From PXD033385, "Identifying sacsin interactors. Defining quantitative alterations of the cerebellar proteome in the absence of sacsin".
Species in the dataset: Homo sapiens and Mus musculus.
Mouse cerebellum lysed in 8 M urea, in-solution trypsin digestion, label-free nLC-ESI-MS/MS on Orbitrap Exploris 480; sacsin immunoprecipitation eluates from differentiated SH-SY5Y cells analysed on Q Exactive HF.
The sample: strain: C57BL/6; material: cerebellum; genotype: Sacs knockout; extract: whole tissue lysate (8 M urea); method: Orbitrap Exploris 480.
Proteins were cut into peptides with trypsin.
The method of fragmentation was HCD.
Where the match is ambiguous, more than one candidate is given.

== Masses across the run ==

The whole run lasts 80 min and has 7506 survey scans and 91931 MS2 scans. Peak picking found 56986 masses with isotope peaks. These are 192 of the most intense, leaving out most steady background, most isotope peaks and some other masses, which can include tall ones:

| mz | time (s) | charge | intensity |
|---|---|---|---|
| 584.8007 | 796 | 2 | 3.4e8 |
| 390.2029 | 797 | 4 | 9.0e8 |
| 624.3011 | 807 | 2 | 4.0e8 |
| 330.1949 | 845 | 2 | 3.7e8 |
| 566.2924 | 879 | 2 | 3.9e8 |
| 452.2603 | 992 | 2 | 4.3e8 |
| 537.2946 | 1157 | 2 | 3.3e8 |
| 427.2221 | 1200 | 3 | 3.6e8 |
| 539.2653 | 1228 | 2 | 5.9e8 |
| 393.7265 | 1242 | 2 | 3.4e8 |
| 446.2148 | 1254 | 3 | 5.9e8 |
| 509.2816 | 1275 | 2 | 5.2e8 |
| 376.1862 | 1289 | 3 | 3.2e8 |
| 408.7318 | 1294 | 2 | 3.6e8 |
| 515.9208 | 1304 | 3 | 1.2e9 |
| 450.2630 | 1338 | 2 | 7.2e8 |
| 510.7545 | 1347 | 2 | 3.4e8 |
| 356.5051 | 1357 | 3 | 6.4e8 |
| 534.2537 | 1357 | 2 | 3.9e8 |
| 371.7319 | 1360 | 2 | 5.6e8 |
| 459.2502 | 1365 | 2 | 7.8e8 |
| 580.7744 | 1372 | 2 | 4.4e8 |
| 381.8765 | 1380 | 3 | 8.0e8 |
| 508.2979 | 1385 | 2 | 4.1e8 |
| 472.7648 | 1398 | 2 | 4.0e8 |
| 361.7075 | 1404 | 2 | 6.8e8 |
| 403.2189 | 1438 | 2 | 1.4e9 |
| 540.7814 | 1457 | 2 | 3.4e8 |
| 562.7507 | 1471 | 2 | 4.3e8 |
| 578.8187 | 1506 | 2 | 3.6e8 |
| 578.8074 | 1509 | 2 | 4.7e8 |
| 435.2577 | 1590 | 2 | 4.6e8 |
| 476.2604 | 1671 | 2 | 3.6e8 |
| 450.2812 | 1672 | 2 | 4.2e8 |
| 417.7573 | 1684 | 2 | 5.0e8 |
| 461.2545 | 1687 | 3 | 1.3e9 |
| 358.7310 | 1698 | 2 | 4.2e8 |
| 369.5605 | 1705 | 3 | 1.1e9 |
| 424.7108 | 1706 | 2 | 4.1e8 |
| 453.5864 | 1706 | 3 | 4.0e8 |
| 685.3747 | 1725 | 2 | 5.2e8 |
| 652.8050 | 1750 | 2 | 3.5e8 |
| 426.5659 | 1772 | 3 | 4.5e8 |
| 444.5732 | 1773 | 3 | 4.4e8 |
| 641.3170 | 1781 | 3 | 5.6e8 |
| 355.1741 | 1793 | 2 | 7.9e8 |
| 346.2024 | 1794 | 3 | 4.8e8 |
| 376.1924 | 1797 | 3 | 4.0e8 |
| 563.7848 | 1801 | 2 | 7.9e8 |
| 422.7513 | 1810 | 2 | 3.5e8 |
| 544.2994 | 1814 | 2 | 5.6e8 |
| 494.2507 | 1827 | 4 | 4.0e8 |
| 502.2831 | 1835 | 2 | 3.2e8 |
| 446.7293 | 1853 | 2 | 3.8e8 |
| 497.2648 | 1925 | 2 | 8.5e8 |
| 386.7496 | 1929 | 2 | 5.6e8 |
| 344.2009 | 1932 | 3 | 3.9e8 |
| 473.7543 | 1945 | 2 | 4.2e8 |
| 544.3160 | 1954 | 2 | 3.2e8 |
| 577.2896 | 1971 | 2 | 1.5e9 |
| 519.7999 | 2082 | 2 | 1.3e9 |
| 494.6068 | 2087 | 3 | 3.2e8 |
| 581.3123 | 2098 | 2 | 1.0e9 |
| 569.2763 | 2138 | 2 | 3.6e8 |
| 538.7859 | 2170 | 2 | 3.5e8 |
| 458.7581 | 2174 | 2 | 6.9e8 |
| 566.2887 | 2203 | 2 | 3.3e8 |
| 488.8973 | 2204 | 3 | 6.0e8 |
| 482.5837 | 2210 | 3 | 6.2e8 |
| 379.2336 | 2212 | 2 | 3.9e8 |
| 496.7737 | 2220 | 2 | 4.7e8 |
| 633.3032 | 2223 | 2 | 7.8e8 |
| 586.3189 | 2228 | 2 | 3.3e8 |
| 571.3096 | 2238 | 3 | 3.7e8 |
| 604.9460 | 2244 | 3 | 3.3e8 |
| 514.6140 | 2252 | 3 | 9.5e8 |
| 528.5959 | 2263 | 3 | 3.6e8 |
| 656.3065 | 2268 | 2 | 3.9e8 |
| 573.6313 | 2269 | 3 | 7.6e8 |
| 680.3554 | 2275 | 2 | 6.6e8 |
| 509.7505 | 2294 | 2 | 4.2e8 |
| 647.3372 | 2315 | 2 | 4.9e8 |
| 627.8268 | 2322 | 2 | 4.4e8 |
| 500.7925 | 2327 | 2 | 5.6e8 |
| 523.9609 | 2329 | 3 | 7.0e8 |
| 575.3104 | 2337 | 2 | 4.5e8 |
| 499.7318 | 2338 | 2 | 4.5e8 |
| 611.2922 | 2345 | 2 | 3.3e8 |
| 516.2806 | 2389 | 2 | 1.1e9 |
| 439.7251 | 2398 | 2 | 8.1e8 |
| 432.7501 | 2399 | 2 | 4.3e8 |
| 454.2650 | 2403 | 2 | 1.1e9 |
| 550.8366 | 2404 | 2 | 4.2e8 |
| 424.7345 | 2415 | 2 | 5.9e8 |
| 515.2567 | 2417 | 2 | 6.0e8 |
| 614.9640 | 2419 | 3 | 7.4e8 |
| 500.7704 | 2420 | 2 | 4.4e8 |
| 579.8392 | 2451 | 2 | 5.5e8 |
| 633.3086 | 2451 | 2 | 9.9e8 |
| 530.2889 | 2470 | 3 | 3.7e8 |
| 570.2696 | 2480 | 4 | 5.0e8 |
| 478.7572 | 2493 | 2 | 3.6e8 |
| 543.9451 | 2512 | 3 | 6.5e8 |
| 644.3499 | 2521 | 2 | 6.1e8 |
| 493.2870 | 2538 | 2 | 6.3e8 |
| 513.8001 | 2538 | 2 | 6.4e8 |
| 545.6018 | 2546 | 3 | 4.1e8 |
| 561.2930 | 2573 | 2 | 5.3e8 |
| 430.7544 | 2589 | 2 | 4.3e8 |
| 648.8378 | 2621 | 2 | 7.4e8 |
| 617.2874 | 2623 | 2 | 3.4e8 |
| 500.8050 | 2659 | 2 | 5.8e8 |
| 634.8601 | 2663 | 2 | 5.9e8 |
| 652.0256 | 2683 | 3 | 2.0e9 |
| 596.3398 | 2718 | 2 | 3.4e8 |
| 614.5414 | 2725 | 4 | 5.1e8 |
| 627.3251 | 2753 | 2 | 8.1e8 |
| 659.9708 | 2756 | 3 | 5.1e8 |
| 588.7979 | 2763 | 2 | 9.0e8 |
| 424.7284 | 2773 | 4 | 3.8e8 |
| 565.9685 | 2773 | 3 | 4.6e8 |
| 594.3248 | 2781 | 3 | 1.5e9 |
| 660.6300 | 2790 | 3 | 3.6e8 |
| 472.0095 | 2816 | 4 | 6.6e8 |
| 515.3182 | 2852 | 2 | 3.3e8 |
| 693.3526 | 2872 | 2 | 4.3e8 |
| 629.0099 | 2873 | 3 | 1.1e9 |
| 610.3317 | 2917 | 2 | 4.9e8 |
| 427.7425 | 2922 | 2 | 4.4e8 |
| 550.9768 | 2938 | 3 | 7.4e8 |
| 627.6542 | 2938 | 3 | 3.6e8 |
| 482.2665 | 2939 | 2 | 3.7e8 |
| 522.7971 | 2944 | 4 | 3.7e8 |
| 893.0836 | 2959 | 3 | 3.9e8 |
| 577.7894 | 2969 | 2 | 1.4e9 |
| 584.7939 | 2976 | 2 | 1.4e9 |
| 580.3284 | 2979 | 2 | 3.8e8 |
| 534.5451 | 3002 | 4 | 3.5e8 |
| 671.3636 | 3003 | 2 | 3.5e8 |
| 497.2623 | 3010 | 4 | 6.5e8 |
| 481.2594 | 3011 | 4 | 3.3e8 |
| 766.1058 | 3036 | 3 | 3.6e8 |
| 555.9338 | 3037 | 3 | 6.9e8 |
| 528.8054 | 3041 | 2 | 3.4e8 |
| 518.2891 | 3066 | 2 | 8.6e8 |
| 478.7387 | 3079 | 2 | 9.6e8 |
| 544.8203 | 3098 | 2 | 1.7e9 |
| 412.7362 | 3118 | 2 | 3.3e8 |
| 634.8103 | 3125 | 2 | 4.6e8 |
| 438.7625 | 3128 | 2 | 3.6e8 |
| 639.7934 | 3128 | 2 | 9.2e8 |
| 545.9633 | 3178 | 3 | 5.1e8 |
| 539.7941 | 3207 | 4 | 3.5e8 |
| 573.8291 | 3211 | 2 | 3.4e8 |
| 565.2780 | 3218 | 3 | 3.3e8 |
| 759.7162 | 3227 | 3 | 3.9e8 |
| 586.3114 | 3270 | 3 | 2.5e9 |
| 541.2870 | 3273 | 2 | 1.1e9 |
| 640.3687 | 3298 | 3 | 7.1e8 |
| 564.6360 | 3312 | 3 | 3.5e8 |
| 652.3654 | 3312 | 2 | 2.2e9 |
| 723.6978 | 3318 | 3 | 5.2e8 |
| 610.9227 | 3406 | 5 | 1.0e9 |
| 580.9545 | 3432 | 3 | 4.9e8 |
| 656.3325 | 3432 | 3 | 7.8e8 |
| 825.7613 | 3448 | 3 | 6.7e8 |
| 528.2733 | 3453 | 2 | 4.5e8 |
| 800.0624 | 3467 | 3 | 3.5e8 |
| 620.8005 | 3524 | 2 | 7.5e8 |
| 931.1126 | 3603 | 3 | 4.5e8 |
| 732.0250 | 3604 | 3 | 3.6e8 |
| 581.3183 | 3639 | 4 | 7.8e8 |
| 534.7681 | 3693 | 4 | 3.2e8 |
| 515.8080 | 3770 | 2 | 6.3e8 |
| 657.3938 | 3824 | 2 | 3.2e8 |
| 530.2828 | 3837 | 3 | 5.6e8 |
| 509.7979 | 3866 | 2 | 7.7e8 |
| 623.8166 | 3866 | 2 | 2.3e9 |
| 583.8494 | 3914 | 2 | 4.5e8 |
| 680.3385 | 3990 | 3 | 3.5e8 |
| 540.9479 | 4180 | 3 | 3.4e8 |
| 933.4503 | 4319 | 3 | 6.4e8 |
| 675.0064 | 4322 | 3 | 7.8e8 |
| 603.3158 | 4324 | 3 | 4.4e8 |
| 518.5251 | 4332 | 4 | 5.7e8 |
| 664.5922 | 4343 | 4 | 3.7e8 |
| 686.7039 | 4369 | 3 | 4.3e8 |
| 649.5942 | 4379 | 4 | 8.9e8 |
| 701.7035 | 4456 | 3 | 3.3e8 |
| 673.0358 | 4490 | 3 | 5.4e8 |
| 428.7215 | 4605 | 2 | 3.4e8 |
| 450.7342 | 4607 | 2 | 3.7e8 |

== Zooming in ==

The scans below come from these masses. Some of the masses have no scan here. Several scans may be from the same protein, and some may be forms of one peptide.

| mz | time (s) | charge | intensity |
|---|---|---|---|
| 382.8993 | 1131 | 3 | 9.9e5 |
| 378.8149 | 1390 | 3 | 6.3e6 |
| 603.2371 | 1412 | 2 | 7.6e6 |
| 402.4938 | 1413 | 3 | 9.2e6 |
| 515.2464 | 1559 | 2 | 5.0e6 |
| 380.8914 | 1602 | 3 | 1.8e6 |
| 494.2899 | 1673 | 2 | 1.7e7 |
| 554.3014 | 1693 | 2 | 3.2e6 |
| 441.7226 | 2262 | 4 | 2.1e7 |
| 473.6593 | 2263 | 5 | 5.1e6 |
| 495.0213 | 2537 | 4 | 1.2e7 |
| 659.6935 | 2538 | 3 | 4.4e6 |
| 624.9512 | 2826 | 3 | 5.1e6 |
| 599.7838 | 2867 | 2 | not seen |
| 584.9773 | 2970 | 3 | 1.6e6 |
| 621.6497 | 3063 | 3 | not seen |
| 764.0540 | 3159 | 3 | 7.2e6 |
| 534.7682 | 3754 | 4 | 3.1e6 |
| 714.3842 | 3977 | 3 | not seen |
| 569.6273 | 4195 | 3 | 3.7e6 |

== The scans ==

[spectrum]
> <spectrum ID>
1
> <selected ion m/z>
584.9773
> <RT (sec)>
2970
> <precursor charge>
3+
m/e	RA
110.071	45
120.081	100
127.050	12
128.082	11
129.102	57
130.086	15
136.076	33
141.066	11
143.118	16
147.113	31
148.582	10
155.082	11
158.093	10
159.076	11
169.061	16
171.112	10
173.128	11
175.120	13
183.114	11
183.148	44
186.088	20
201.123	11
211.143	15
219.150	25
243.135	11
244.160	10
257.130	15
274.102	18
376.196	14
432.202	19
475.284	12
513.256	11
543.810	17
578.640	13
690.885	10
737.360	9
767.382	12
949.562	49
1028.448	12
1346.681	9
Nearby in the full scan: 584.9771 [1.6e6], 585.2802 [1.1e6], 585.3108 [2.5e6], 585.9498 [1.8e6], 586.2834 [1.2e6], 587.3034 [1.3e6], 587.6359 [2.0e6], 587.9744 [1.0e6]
Top hit: GDTVFFHPLLIHGSGR
Conf.: 90%
Protein: Phytanoyl-CoA dioxygenase, peroxisomal (Phyh, O35386)
What each peak is: {"110.071": "imm H", "120.081": "imm F", "158.093": "y1-NH3", "175.120": "y1", "257.130": "y5^2+", "274.102": "b3", "376.196": "y4", "432.202": "FFH internal", "475.284": "y9^2+", "513.256": "y5", "543.810": "y10^2+", "690.885": "y12^2+", "949.562": "y9"}

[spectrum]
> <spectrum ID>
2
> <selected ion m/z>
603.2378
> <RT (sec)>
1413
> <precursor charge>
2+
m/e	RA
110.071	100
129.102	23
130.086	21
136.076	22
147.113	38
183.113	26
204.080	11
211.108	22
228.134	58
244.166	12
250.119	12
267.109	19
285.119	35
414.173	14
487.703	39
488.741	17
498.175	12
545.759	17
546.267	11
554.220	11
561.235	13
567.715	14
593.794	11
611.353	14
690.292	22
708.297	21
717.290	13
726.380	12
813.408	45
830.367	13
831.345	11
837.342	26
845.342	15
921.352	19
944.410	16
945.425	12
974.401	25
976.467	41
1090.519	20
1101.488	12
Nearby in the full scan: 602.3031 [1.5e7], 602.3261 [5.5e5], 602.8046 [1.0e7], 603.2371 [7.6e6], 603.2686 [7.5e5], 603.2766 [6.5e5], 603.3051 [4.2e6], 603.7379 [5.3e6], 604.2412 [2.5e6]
Top hit: AC(cam)HEFFEHE
Conf.: 99%
Protein: Protein S100-B (S100b, P50114)
What each peak is: {"110.071": "imm H", "204.080": "a2", "267.109": "y2-H2O", "285.119": "y2", "414.173": "HEF internal", "487.703": "y7^2+", "498.175": "b4", "561.235": "y4", "567.715": "y8^2+", "690.292": "y5-H2O", "708.297": "y5", "837.342": "y6", "921.352": "b7", "974.401": "y7"}

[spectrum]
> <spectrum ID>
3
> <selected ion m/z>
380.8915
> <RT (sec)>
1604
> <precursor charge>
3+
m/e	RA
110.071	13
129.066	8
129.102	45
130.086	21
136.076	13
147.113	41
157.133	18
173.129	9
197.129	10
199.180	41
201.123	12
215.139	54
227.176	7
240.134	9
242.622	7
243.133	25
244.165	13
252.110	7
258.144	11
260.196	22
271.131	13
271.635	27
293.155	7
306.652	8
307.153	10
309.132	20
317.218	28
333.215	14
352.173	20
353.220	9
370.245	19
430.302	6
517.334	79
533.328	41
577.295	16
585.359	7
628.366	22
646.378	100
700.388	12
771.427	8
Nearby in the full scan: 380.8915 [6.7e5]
Top hit: KQLADET(-h2o)LLK
Conf.: 55%
Runners-up: KQLAD(-h2o)ETLLK - 20%; KQLADE(-h2o)TLLK - 15%
Protein: Lamin-B1 (Lmnb1, P14733)
What each peak is for the leading candidate: {"129.102": "y1-H2O", "130.086": "y1-NH3", "147.113": "y1", "240.134": "b2-NH3", "260.196": "y2", "353.220": "b3-NH3", "370.245": "b3", "585.359": "y5", "700.388": "y6", "771.427": "y7"}

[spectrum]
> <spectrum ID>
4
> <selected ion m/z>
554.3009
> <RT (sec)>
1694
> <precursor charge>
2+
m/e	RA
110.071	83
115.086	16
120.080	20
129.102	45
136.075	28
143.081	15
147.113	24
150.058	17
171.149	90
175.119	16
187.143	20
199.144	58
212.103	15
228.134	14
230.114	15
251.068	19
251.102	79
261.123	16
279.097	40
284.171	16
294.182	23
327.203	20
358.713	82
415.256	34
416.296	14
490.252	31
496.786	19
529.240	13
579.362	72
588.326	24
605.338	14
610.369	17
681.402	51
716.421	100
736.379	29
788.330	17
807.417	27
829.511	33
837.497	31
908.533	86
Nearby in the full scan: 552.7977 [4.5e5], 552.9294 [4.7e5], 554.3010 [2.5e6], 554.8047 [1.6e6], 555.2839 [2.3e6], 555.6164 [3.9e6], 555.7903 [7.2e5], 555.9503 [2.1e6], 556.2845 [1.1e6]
Top hit: DYLHYIRK
Conf.: 99%
Protein: Small ribosomal subunit protein uS17 (Rps11, P62281)
What each peak is: {"110.071": "imm H", "129.102": "y1-H2O", "136.075": "imm Y", "147.113": "y1", "251.102": "a2", "279.097": "b2", "358.713": "y5^2+", "415.256": "y6^2+", "416.296": "y3", "496.786": "y7^2+", "529.240": "b4", "579.362": "y4", "716.421": "y5", "829.511": "y6"}
Probable second peptide in the scan: VVAGVAAALAHK/2 at m/z 553.84, with b2 199.144, y2 284.171, b4 327.203, y6 610.369, y7 681.402, y9 837.497, y10 908.533

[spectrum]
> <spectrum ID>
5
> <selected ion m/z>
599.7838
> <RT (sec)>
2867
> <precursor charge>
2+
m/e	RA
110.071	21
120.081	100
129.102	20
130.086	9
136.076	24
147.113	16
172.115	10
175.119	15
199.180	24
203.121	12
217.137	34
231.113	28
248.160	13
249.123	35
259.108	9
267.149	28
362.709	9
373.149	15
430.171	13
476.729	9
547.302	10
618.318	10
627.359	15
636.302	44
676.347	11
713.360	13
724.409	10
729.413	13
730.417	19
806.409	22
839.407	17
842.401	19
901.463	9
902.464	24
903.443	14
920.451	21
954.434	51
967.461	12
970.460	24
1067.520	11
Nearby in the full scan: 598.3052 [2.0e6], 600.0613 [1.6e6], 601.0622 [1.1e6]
Top hit: MLDYEMLQR
Conf.: 99%
Protein: CAP-Gly domain-containing linker protein 2 (Clip2, Q9Z0H8)
What each peak is: {"136.076": "imm Y", "175.119": "y1", "217.137": "a2", "547.302": "y4", "676.347": "y5", "839.407": "y6", "954.434": "y7", "1067.520": "y8"}

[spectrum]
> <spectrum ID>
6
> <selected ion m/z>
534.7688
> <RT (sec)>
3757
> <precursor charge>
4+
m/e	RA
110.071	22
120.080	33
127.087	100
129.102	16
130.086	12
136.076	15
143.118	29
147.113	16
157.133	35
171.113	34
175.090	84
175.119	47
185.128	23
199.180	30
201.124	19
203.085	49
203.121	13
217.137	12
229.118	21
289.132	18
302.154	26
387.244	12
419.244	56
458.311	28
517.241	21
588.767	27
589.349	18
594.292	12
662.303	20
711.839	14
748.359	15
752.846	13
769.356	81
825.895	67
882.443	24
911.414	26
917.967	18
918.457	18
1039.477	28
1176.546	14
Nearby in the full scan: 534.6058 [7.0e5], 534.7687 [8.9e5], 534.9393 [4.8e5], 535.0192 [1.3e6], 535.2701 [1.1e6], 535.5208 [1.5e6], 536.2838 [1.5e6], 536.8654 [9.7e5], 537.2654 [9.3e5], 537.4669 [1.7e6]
Top hit: AMVALIDVFHQYSGREGDK
Conf.: 99%
Protein: Protein S100-B (S100b, P50114)
What each peak is: {"110.071": "imm H", "120.080": "imm F", "129.102": "y1-H2O", "130.086": "y1-NH3", "136.076": "imm Y", "143.118": "VA-CO internal", "147.113": "y1", "157.133": "AL-CO internal", "171.113": "VA internal", "175.090": "a2", "185.128": "AL internal", "201.124": "ID-CO internal", "203.085": "b2", "229.118": "ID internal", "302.154": "b3", "588.767": "y10^2+", "662.303": "y11^2+", "711.839": "y12^2+", "748.359": "y7", "769.356": "y13^2+", "825.895": "y14^2+", "882.443": "y15^2+", "911.414": "y8", "917.967": "y16^2+", "1039.477": "y9", "1176.546": "y10"}

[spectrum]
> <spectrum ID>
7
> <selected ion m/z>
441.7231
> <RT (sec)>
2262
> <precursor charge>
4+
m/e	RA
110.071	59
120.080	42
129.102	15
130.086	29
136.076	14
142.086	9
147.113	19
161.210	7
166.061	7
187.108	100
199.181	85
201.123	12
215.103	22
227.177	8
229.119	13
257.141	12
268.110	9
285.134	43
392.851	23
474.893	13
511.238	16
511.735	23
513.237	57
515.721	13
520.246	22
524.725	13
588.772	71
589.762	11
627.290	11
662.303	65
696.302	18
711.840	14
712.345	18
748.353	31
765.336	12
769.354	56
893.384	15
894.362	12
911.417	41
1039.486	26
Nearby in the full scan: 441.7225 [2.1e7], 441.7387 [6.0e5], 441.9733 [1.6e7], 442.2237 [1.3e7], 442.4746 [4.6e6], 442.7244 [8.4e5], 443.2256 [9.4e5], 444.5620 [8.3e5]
Compared with scan 6, this peptide measures about 372.18 Da lighter. The peaks in common include scan 6's y1, y7, y8, y9, y10^2+, y11^2+, y12^2+ and y13^2+.
Top hit: LIDVFHQYSGREGDK
Conf.: 99%
Protein: Protein S100-B (S100b, P50114)
What each peak is: {"110.071": "imm H", "120.080": "imm F", "129.102": "y1-H2O", "130.086": "y1-NH3", "136.076": "imm Y", "147.113": "y1", "187.108": "DV-CO internal", "199.181": "a2", "201.123": "ID-CO internal", "215.103": "DV internal", "227.177": "b2", "229.119": "ID internal", "257.141": "FH-CO internal", "285.134": "FH internal", "392.851": "y10^3+", "474.893": "y12^3+", "511.238": "y9-H2O^2+", "511.735": "y9-NH3^2+", "513.237": "y13^3+", "520.246": "y9^2+", "588.772": "y10^2+", "662.303": "y11^2+", "711.840": "y12^2+", "712.345": "y12^2+ M+1", "748.353": "y7", "769.354": "y13^2+", "911.417": "y8", "1039.486": "y9"}

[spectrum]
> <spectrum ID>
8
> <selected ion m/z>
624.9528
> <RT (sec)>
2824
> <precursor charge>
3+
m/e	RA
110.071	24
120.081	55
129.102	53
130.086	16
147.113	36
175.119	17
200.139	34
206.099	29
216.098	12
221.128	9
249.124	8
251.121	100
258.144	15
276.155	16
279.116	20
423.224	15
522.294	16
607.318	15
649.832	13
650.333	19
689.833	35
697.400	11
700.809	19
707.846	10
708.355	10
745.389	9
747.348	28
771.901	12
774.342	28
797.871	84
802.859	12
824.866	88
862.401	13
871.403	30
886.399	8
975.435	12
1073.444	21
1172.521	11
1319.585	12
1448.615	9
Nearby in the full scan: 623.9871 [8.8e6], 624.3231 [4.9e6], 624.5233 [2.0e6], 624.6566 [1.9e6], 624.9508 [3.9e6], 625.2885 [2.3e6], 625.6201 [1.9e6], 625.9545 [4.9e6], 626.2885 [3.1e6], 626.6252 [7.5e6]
Top hit: MFTDGGEDRVQDVFEK
Conf.: 99%
Protein: Voltage-dependent calcium channel subunit alpha-2/delta-2 (Cacna2d2, Q6PHS9)
What each peak is: {"120.081": "imm F", "129.102": "y1-H2O", "130.086": "y1-NH3", "147.113": "y1", "221.128": "FT-CO internal", "249.124": "FT internal", "251.121": "a2", "258.144": "y2-H2O", "276.155": "y2", "279.116": "b2", "423.224": "y3", "522.294": "y4", "689.833": "y12^2+", "747.348": "y13^2+", "797.871": "y14^2+", "862.401": "y15-H2O^2+", "871.403": "y15^2+"}

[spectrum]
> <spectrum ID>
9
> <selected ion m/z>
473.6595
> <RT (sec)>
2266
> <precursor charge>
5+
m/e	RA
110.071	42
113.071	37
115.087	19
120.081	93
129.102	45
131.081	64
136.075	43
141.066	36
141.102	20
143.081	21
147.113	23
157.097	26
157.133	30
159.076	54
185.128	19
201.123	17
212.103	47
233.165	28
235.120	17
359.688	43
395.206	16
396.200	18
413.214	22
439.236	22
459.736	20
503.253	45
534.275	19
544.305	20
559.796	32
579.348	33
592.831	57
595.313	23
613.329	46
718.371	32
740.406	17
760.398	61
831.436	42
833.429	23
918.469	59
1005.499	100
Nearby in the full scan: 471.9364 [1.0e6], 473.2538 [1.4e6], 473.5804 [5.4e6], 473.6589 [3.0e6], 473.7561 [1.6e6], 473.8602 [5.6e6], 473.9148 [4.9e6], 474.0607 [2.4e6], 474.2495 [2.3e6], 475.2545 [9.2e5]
Top hit: PAPHPGPHYLLPPIHEVIHSR
Conf.: 90%
Protein: Hyaluronan and proteoglycan link protein 2 (Hapln2, Q9ESM3)
What each peak is: {"110.071": "imm H", "136.075": "imm Y", "141.102": "a2", "396.200": "b8^2+", "439.236": "y7^2+", "534.275": "b10^2+", "544.305": "y9^2+", "592.831": "y10^2+", "740.406": "y6"}

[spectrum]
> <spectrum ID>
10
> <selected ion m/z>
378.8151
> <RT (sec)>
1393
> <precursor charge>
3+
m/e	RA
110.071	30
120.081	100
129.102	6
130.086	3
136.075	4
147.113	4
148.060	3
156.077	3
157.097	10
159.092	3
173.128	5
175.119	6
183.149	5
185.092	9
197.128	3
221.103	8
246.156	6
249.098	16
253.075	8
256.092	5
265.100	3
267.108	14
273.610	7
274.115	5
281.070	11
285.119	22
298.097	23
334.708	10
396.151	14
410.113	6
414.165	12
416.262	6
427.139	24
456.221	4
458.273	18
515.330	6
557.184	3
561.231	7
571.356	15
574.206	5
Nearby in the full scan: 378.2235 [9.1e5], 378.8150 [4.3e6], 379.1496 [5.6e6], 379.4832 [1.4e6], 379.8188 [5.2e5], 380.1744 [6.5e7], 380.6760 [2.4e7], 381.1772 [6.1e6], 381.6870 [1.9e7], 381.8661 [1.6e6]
Against scan 2, this peptide measures about 71.04 Da lighter. Shared peaks include scan 2's y2 and y4. Moved by the same mass: scan 2's b4 to 427.139 (b3 here).
Top hit: C(cam)HEFFEHE
Conf.: 99%
Protein: Protein S100-B (S100b, P50114)
What each peak is: {"110.071": "imm H", "120.081": "imm F", "148.060": "y1", "267.108": "y2-H2O", "285.119": "y2", "298.097": "b2", "396.151": "y3-H2O", "414.165": "y3", "427.139": "b3", "561.231": "y4", "574.206": "b4"}

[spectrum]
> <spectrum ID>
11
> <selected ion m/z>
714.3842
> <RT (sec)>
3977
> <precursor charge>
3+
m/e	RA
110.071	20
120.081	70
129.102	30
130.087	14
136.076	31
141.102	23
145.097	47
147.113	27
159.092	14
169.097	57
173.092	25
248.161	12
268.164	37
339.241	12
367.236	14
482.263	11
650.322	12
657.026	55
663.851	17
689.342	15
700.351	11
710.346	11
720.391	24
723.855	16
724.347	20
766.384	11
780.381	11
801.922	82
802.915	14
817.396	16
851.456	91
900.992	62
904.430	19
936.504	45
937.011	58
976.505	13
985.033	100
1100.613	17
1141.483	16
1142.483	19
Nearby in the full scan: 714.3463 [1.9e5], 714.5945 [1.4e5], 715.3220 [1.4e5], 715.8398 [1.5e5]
Top hit: TAPAVVYIEILDRHPFSGR
Conf.: 90%
Protein: Serine protease HTRA2, mitochondrial (Htra2, Q9JIY5)
What each peak is: {"110.071": "imm H", "120.081": "imm F", "136.076": "imm Y", "141.102": "AP-CO internal", "145.097": "a2", "169.097": "AP internal", "173.092": "b2", "268.164": "PAV internal", "367.236": "PAVV internal", "657.026": "y17^3+", "663.851": "y11^2+", "700.351": "y6", "720.391": "y12^2+", "801.922": "y13^2+", "851.456": "y14^2+", "900.992": "y15^2+", "936.504": "y16^2+", "937.011": "y16^2+ M+1", "985.033": "y17^2+"}

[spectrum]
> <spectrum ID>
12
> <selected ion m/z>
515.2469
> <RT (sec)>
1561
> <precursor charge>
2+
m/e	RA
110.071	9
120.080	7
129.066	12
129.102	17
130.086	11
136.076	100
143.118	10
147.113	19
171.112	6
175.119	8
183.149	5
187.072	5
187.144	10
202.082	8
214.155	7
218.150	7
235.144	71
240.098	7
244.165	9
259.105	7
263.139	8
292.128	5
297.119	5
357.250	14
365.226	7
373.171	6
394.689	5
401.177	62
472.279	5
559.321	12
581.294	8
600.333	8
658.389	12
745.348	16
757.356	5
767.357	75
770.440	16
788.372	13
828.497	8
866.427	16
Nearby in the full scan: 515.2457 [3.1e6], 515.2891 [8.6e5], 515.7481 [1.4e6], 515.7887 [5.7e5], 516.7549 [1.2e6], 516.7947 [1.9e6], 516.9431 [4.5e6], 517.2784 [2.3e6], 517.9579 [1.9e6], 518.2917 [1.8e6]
Top hit: YVGETDFAK
Conf.: 99%
Protein: CAP-Gly domain-containing linker protein 2 (Clip2, Q9Z0H8)
What each peak is: {"120.080": "imm F", "129.102": "y1-H2O", "130.086": "y1-NH3", "136.076": "imm Y", "147.113": "y1", "187.072": "GE internal", "218.150": "y2", "235.144": "a2", "263.139": "b2", "581.294": "y5", "767.357": "y7", "866.427": "y8"}

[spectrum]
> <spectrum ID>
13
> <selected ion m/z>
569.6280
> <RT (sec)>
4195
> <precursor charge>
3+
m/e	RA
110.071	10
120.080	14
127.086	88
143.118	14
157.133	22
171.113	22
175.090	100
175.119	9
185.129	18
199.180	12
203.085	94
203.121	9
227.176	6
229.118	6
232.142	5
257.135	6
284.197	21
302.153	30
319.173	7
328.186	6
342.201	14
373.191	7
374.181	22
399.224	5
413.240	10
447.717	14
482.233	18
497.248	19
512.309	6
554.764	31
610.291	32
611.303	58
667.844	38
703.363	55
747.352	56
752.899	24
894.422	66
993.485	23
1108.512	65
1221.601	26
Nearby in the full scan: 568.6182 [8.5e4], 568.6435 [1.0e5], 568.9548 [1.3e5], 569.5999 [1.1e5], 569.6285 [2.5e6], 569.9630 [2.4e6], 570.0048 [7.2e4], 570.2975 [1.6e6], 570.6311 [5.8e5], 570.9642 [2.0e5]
Against scan 6, this peptide measures about 429.18 Da lighter. Recurring here: scan 6's b2 and b3. Moved by the same mass, divided by the ion's charge: that scan's y7 to 319.173 (y3 here), y8 to 482.233 (y4 here), y9 to 610.291 (y5 here), y10 to 747.352 (y6 here), y10^2+ to 374.181 (y6^2+ here).
Top hit: AMVALIDVFHQYSGR
Conf.: 99%
Protein: Protein S100-B (S100b, P50114)
What each peak is: {"110.071": "imm H", "120.080": "imm F", "143.118": "VA-CO internal", "157.133": "AL-CO internal", "171.113": "VA internal", "175.090": "a2", "175.119": "y1", "185.129": "AL internal", "199.180": "LI-CO internal", "203.085": "b2", "227.176": "LI internal", "229.118": "ID internal", "232.142": "y2", "284.197": "VAL internal", "302.153": "b3", "319.173": "y3", "328.186": "IDV internal", "342.201": "LID internal", "373.191": "b4", "374.181": "y6^2+", "413.240": "ALID internal", "447.717": "y7^2+", "482.233": "y4", "497.248": "y8^2+", "554.764": "y9^2+", "610.291": "y5", "611.303": "y10^2+", "667.844": "y11^2+", "703.363": "y12^2+", "747.352": "y6", "752.899": "y13^2+", "894.422": "y7", "993.485": "y8", "1108.512": "y9", "1221.601": "y10"}

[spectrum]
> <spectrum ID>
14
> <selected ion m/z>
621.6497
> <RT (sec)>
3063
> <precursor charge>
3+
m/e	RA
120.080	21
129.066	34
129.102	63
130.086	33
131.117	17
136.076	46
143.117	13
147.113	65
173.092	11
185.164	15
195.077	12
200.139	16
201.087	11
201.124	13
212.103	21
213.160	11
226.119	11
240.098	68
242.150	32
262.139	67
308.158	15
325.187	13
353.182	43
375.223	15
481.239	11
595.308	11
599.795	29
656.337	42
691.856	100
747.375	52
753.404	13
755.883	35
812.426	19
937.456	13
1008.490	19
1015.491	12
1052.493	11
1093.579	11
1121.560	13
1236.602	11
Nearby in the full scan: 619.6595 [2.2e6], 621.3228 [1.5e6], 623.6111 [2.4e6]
Top hit: AQSPPAINASYGPFSVEK
Conf.: 55%
Runners-up: VGVNIMTC(cam)DNEIELKK - 15%; anything else - 30%
Protein: Transmembrane protein 132B (Tmem132b, F7BAB2), if the peptide is right
What each peak is for the leading candidate: {"120.080": "imm F", "129.102": "y1-H2O", "130.086": "y1-NH3", "136.076": "imm Y", "147.113": "y1", "353.182": "SPPA internal", "375.223": "y3", "481.239": "b5", "599.795": "y11^2+", "656.337": "y12^2+", "691.856": "y13^2+", "937.456": "b10", "1236.602": "b13-H2O"}

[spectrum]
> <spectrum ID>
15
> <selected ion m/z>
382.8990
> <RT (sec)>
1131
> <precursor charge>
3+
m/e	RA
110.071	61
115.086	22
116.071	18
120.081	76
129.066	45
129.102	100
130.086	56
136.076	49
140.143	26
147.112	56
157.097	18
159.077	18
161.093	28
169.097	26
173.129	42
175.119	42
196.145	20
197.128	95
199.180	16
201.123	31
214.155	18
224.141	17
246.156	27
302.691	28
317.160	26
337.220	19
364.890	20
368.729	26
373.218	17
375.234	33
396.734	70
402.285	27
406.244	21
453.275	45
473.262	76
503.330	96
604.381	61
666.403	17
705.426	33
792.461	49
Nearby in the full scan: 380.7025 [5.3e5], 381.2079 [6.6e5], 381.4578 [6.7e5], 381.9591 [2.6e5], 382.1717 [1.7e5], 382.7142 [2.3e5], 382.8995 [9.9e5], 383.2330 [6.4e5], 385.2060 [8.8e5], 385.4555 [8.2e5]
Top hit: QILSTTTVRK
Conf.: 99%
Protein: Vesicular glutamate transporter 2 (Slc17a6, Q8BLE7)
What each peak is: {"129.102": "y1-H2O", "130.086": "y1-NH3", "147.112": "y1", "214.155": "a2", "224.141": "b2-H2O", "302.691": "y5^2+", "337.220": "b3-H2O", "396.734": "y7^2+", "402.285": "y3", "453.275": "y8^2+", "503.330": "y4", "604.381": "y5", "705.426": "y6", "792.461": "y7"}

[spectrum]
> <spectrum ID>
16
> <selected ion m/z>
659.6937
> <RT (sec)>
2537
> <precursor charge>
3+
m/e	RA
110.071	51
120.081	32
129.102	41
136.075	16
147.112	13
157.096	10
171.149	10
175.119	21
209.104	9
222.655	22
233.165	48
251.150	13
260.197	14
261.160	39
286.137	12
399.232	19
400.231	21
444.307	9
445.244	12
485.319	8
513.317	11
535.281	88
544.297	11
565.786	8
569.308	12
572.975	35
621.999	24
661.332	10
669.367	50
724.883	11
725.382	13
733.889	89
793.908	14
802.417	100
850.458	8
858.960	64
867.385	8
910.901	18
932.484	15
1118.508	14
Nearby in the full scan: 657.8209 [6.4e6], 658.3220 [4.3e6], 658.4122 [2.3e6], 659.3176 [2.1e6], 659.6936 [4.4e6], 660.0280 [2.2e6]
Top hit: LFLHESIHNEVVDRLR
Conf.: 99%
Protein: Alpha-aminoadipic semialdehyde dehydrogenase (Aldh7a1, Q9DBF1)
What each peak is: {"110.071": "imm H", "120.081": "imm F", "175.119": "y1", "222.655": "y3^2+", "233.165": "a2", "251.150": "LH internal", "261.160": "b2", "444.307": "y3", "535.281": "y13^3+", "569.308": "y9^2+", "572.975": "y14^3+", "621.999": "y15^3+", "669.367": "y11^2+", "724.883": "y12-H2O^2+", "725.382": "y12-NH3^2+", "733.889": "y12^2+", "793.908": "y13-NH3^2+", "802.417": "y13^2+", "858.960": "y14^2+"}

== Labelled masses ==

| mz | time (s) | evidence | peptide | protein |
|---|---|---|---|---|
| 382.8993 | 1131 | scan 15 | QILSTTTVRK | Slc17a6 |
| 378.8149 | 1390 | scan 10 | C(cam)HEFFEHE | S100b |
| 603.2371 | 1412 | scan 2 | AC(cam)HEFFEHE | S100b |
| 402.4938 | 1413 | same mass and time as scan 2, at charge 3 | AC(cam)HEFFEHE | S100b |
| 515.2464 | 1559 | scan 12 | YVGETDFAK | Clip2 |
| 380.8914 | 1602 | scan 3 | KQLADET(-h2o)LLK (site uncertain) | Lmnb1 |
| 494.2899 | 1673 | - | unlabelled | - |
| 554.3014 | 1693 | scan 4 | DYLHYIRK | Rps11 |
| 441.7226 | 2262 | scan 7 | LIDVFHQYSGREGDK | S100b |
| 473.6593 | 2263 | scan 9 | PAPHPGPHYLLPPIHEVIHSR | Hapln2 |
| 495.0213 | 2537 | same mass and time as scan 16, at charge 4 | LFLHESIHNEVVDRLR | Aldh7a1 |
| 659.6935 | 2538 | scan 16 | LFLHESIHNEVVDRLR | Aldh7a1 |
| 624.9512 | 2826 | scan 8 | MFTDGGEDRVQDVFEK | Cacna2d2 |
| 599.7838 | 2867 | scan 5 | MLDYEMLQR | Clip2 |
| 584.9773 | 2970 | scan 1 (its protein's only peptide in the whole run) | GDTVFFHPLLIHGSGR | Phyh (rests on one peptide) |
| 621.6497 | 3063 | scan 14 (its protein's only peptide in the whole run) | AQSPPAINASYGPFSVEK (uncertain) | Tmem132b, if the peptide is right (rests on one peptide) |
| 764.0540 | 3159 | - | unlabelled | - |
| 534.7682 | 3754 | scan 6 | AMVALIDVFHQYSGREGDK | S100b |
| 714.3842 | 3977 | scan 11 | TAPAVVYIEILDRHPFSGR | Htra2 |
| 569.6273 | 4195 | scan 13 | AMVALIDVFHQYSGR | S100b |

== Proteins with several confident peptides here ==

- Scans 2, 6, 7, 10 and 13: 5 peptides of Protein S100-B (S100b, P50114). These scans cover residues 7-25 and 84-92 of its 92 residues.
- Scans 5 and 12: 2 peptides of CAP-Gly domain-containing linker protein 2 (Clip2, Q9Z0H8). These scans cover residues 238-246 and 764-772 of its 1047 residues.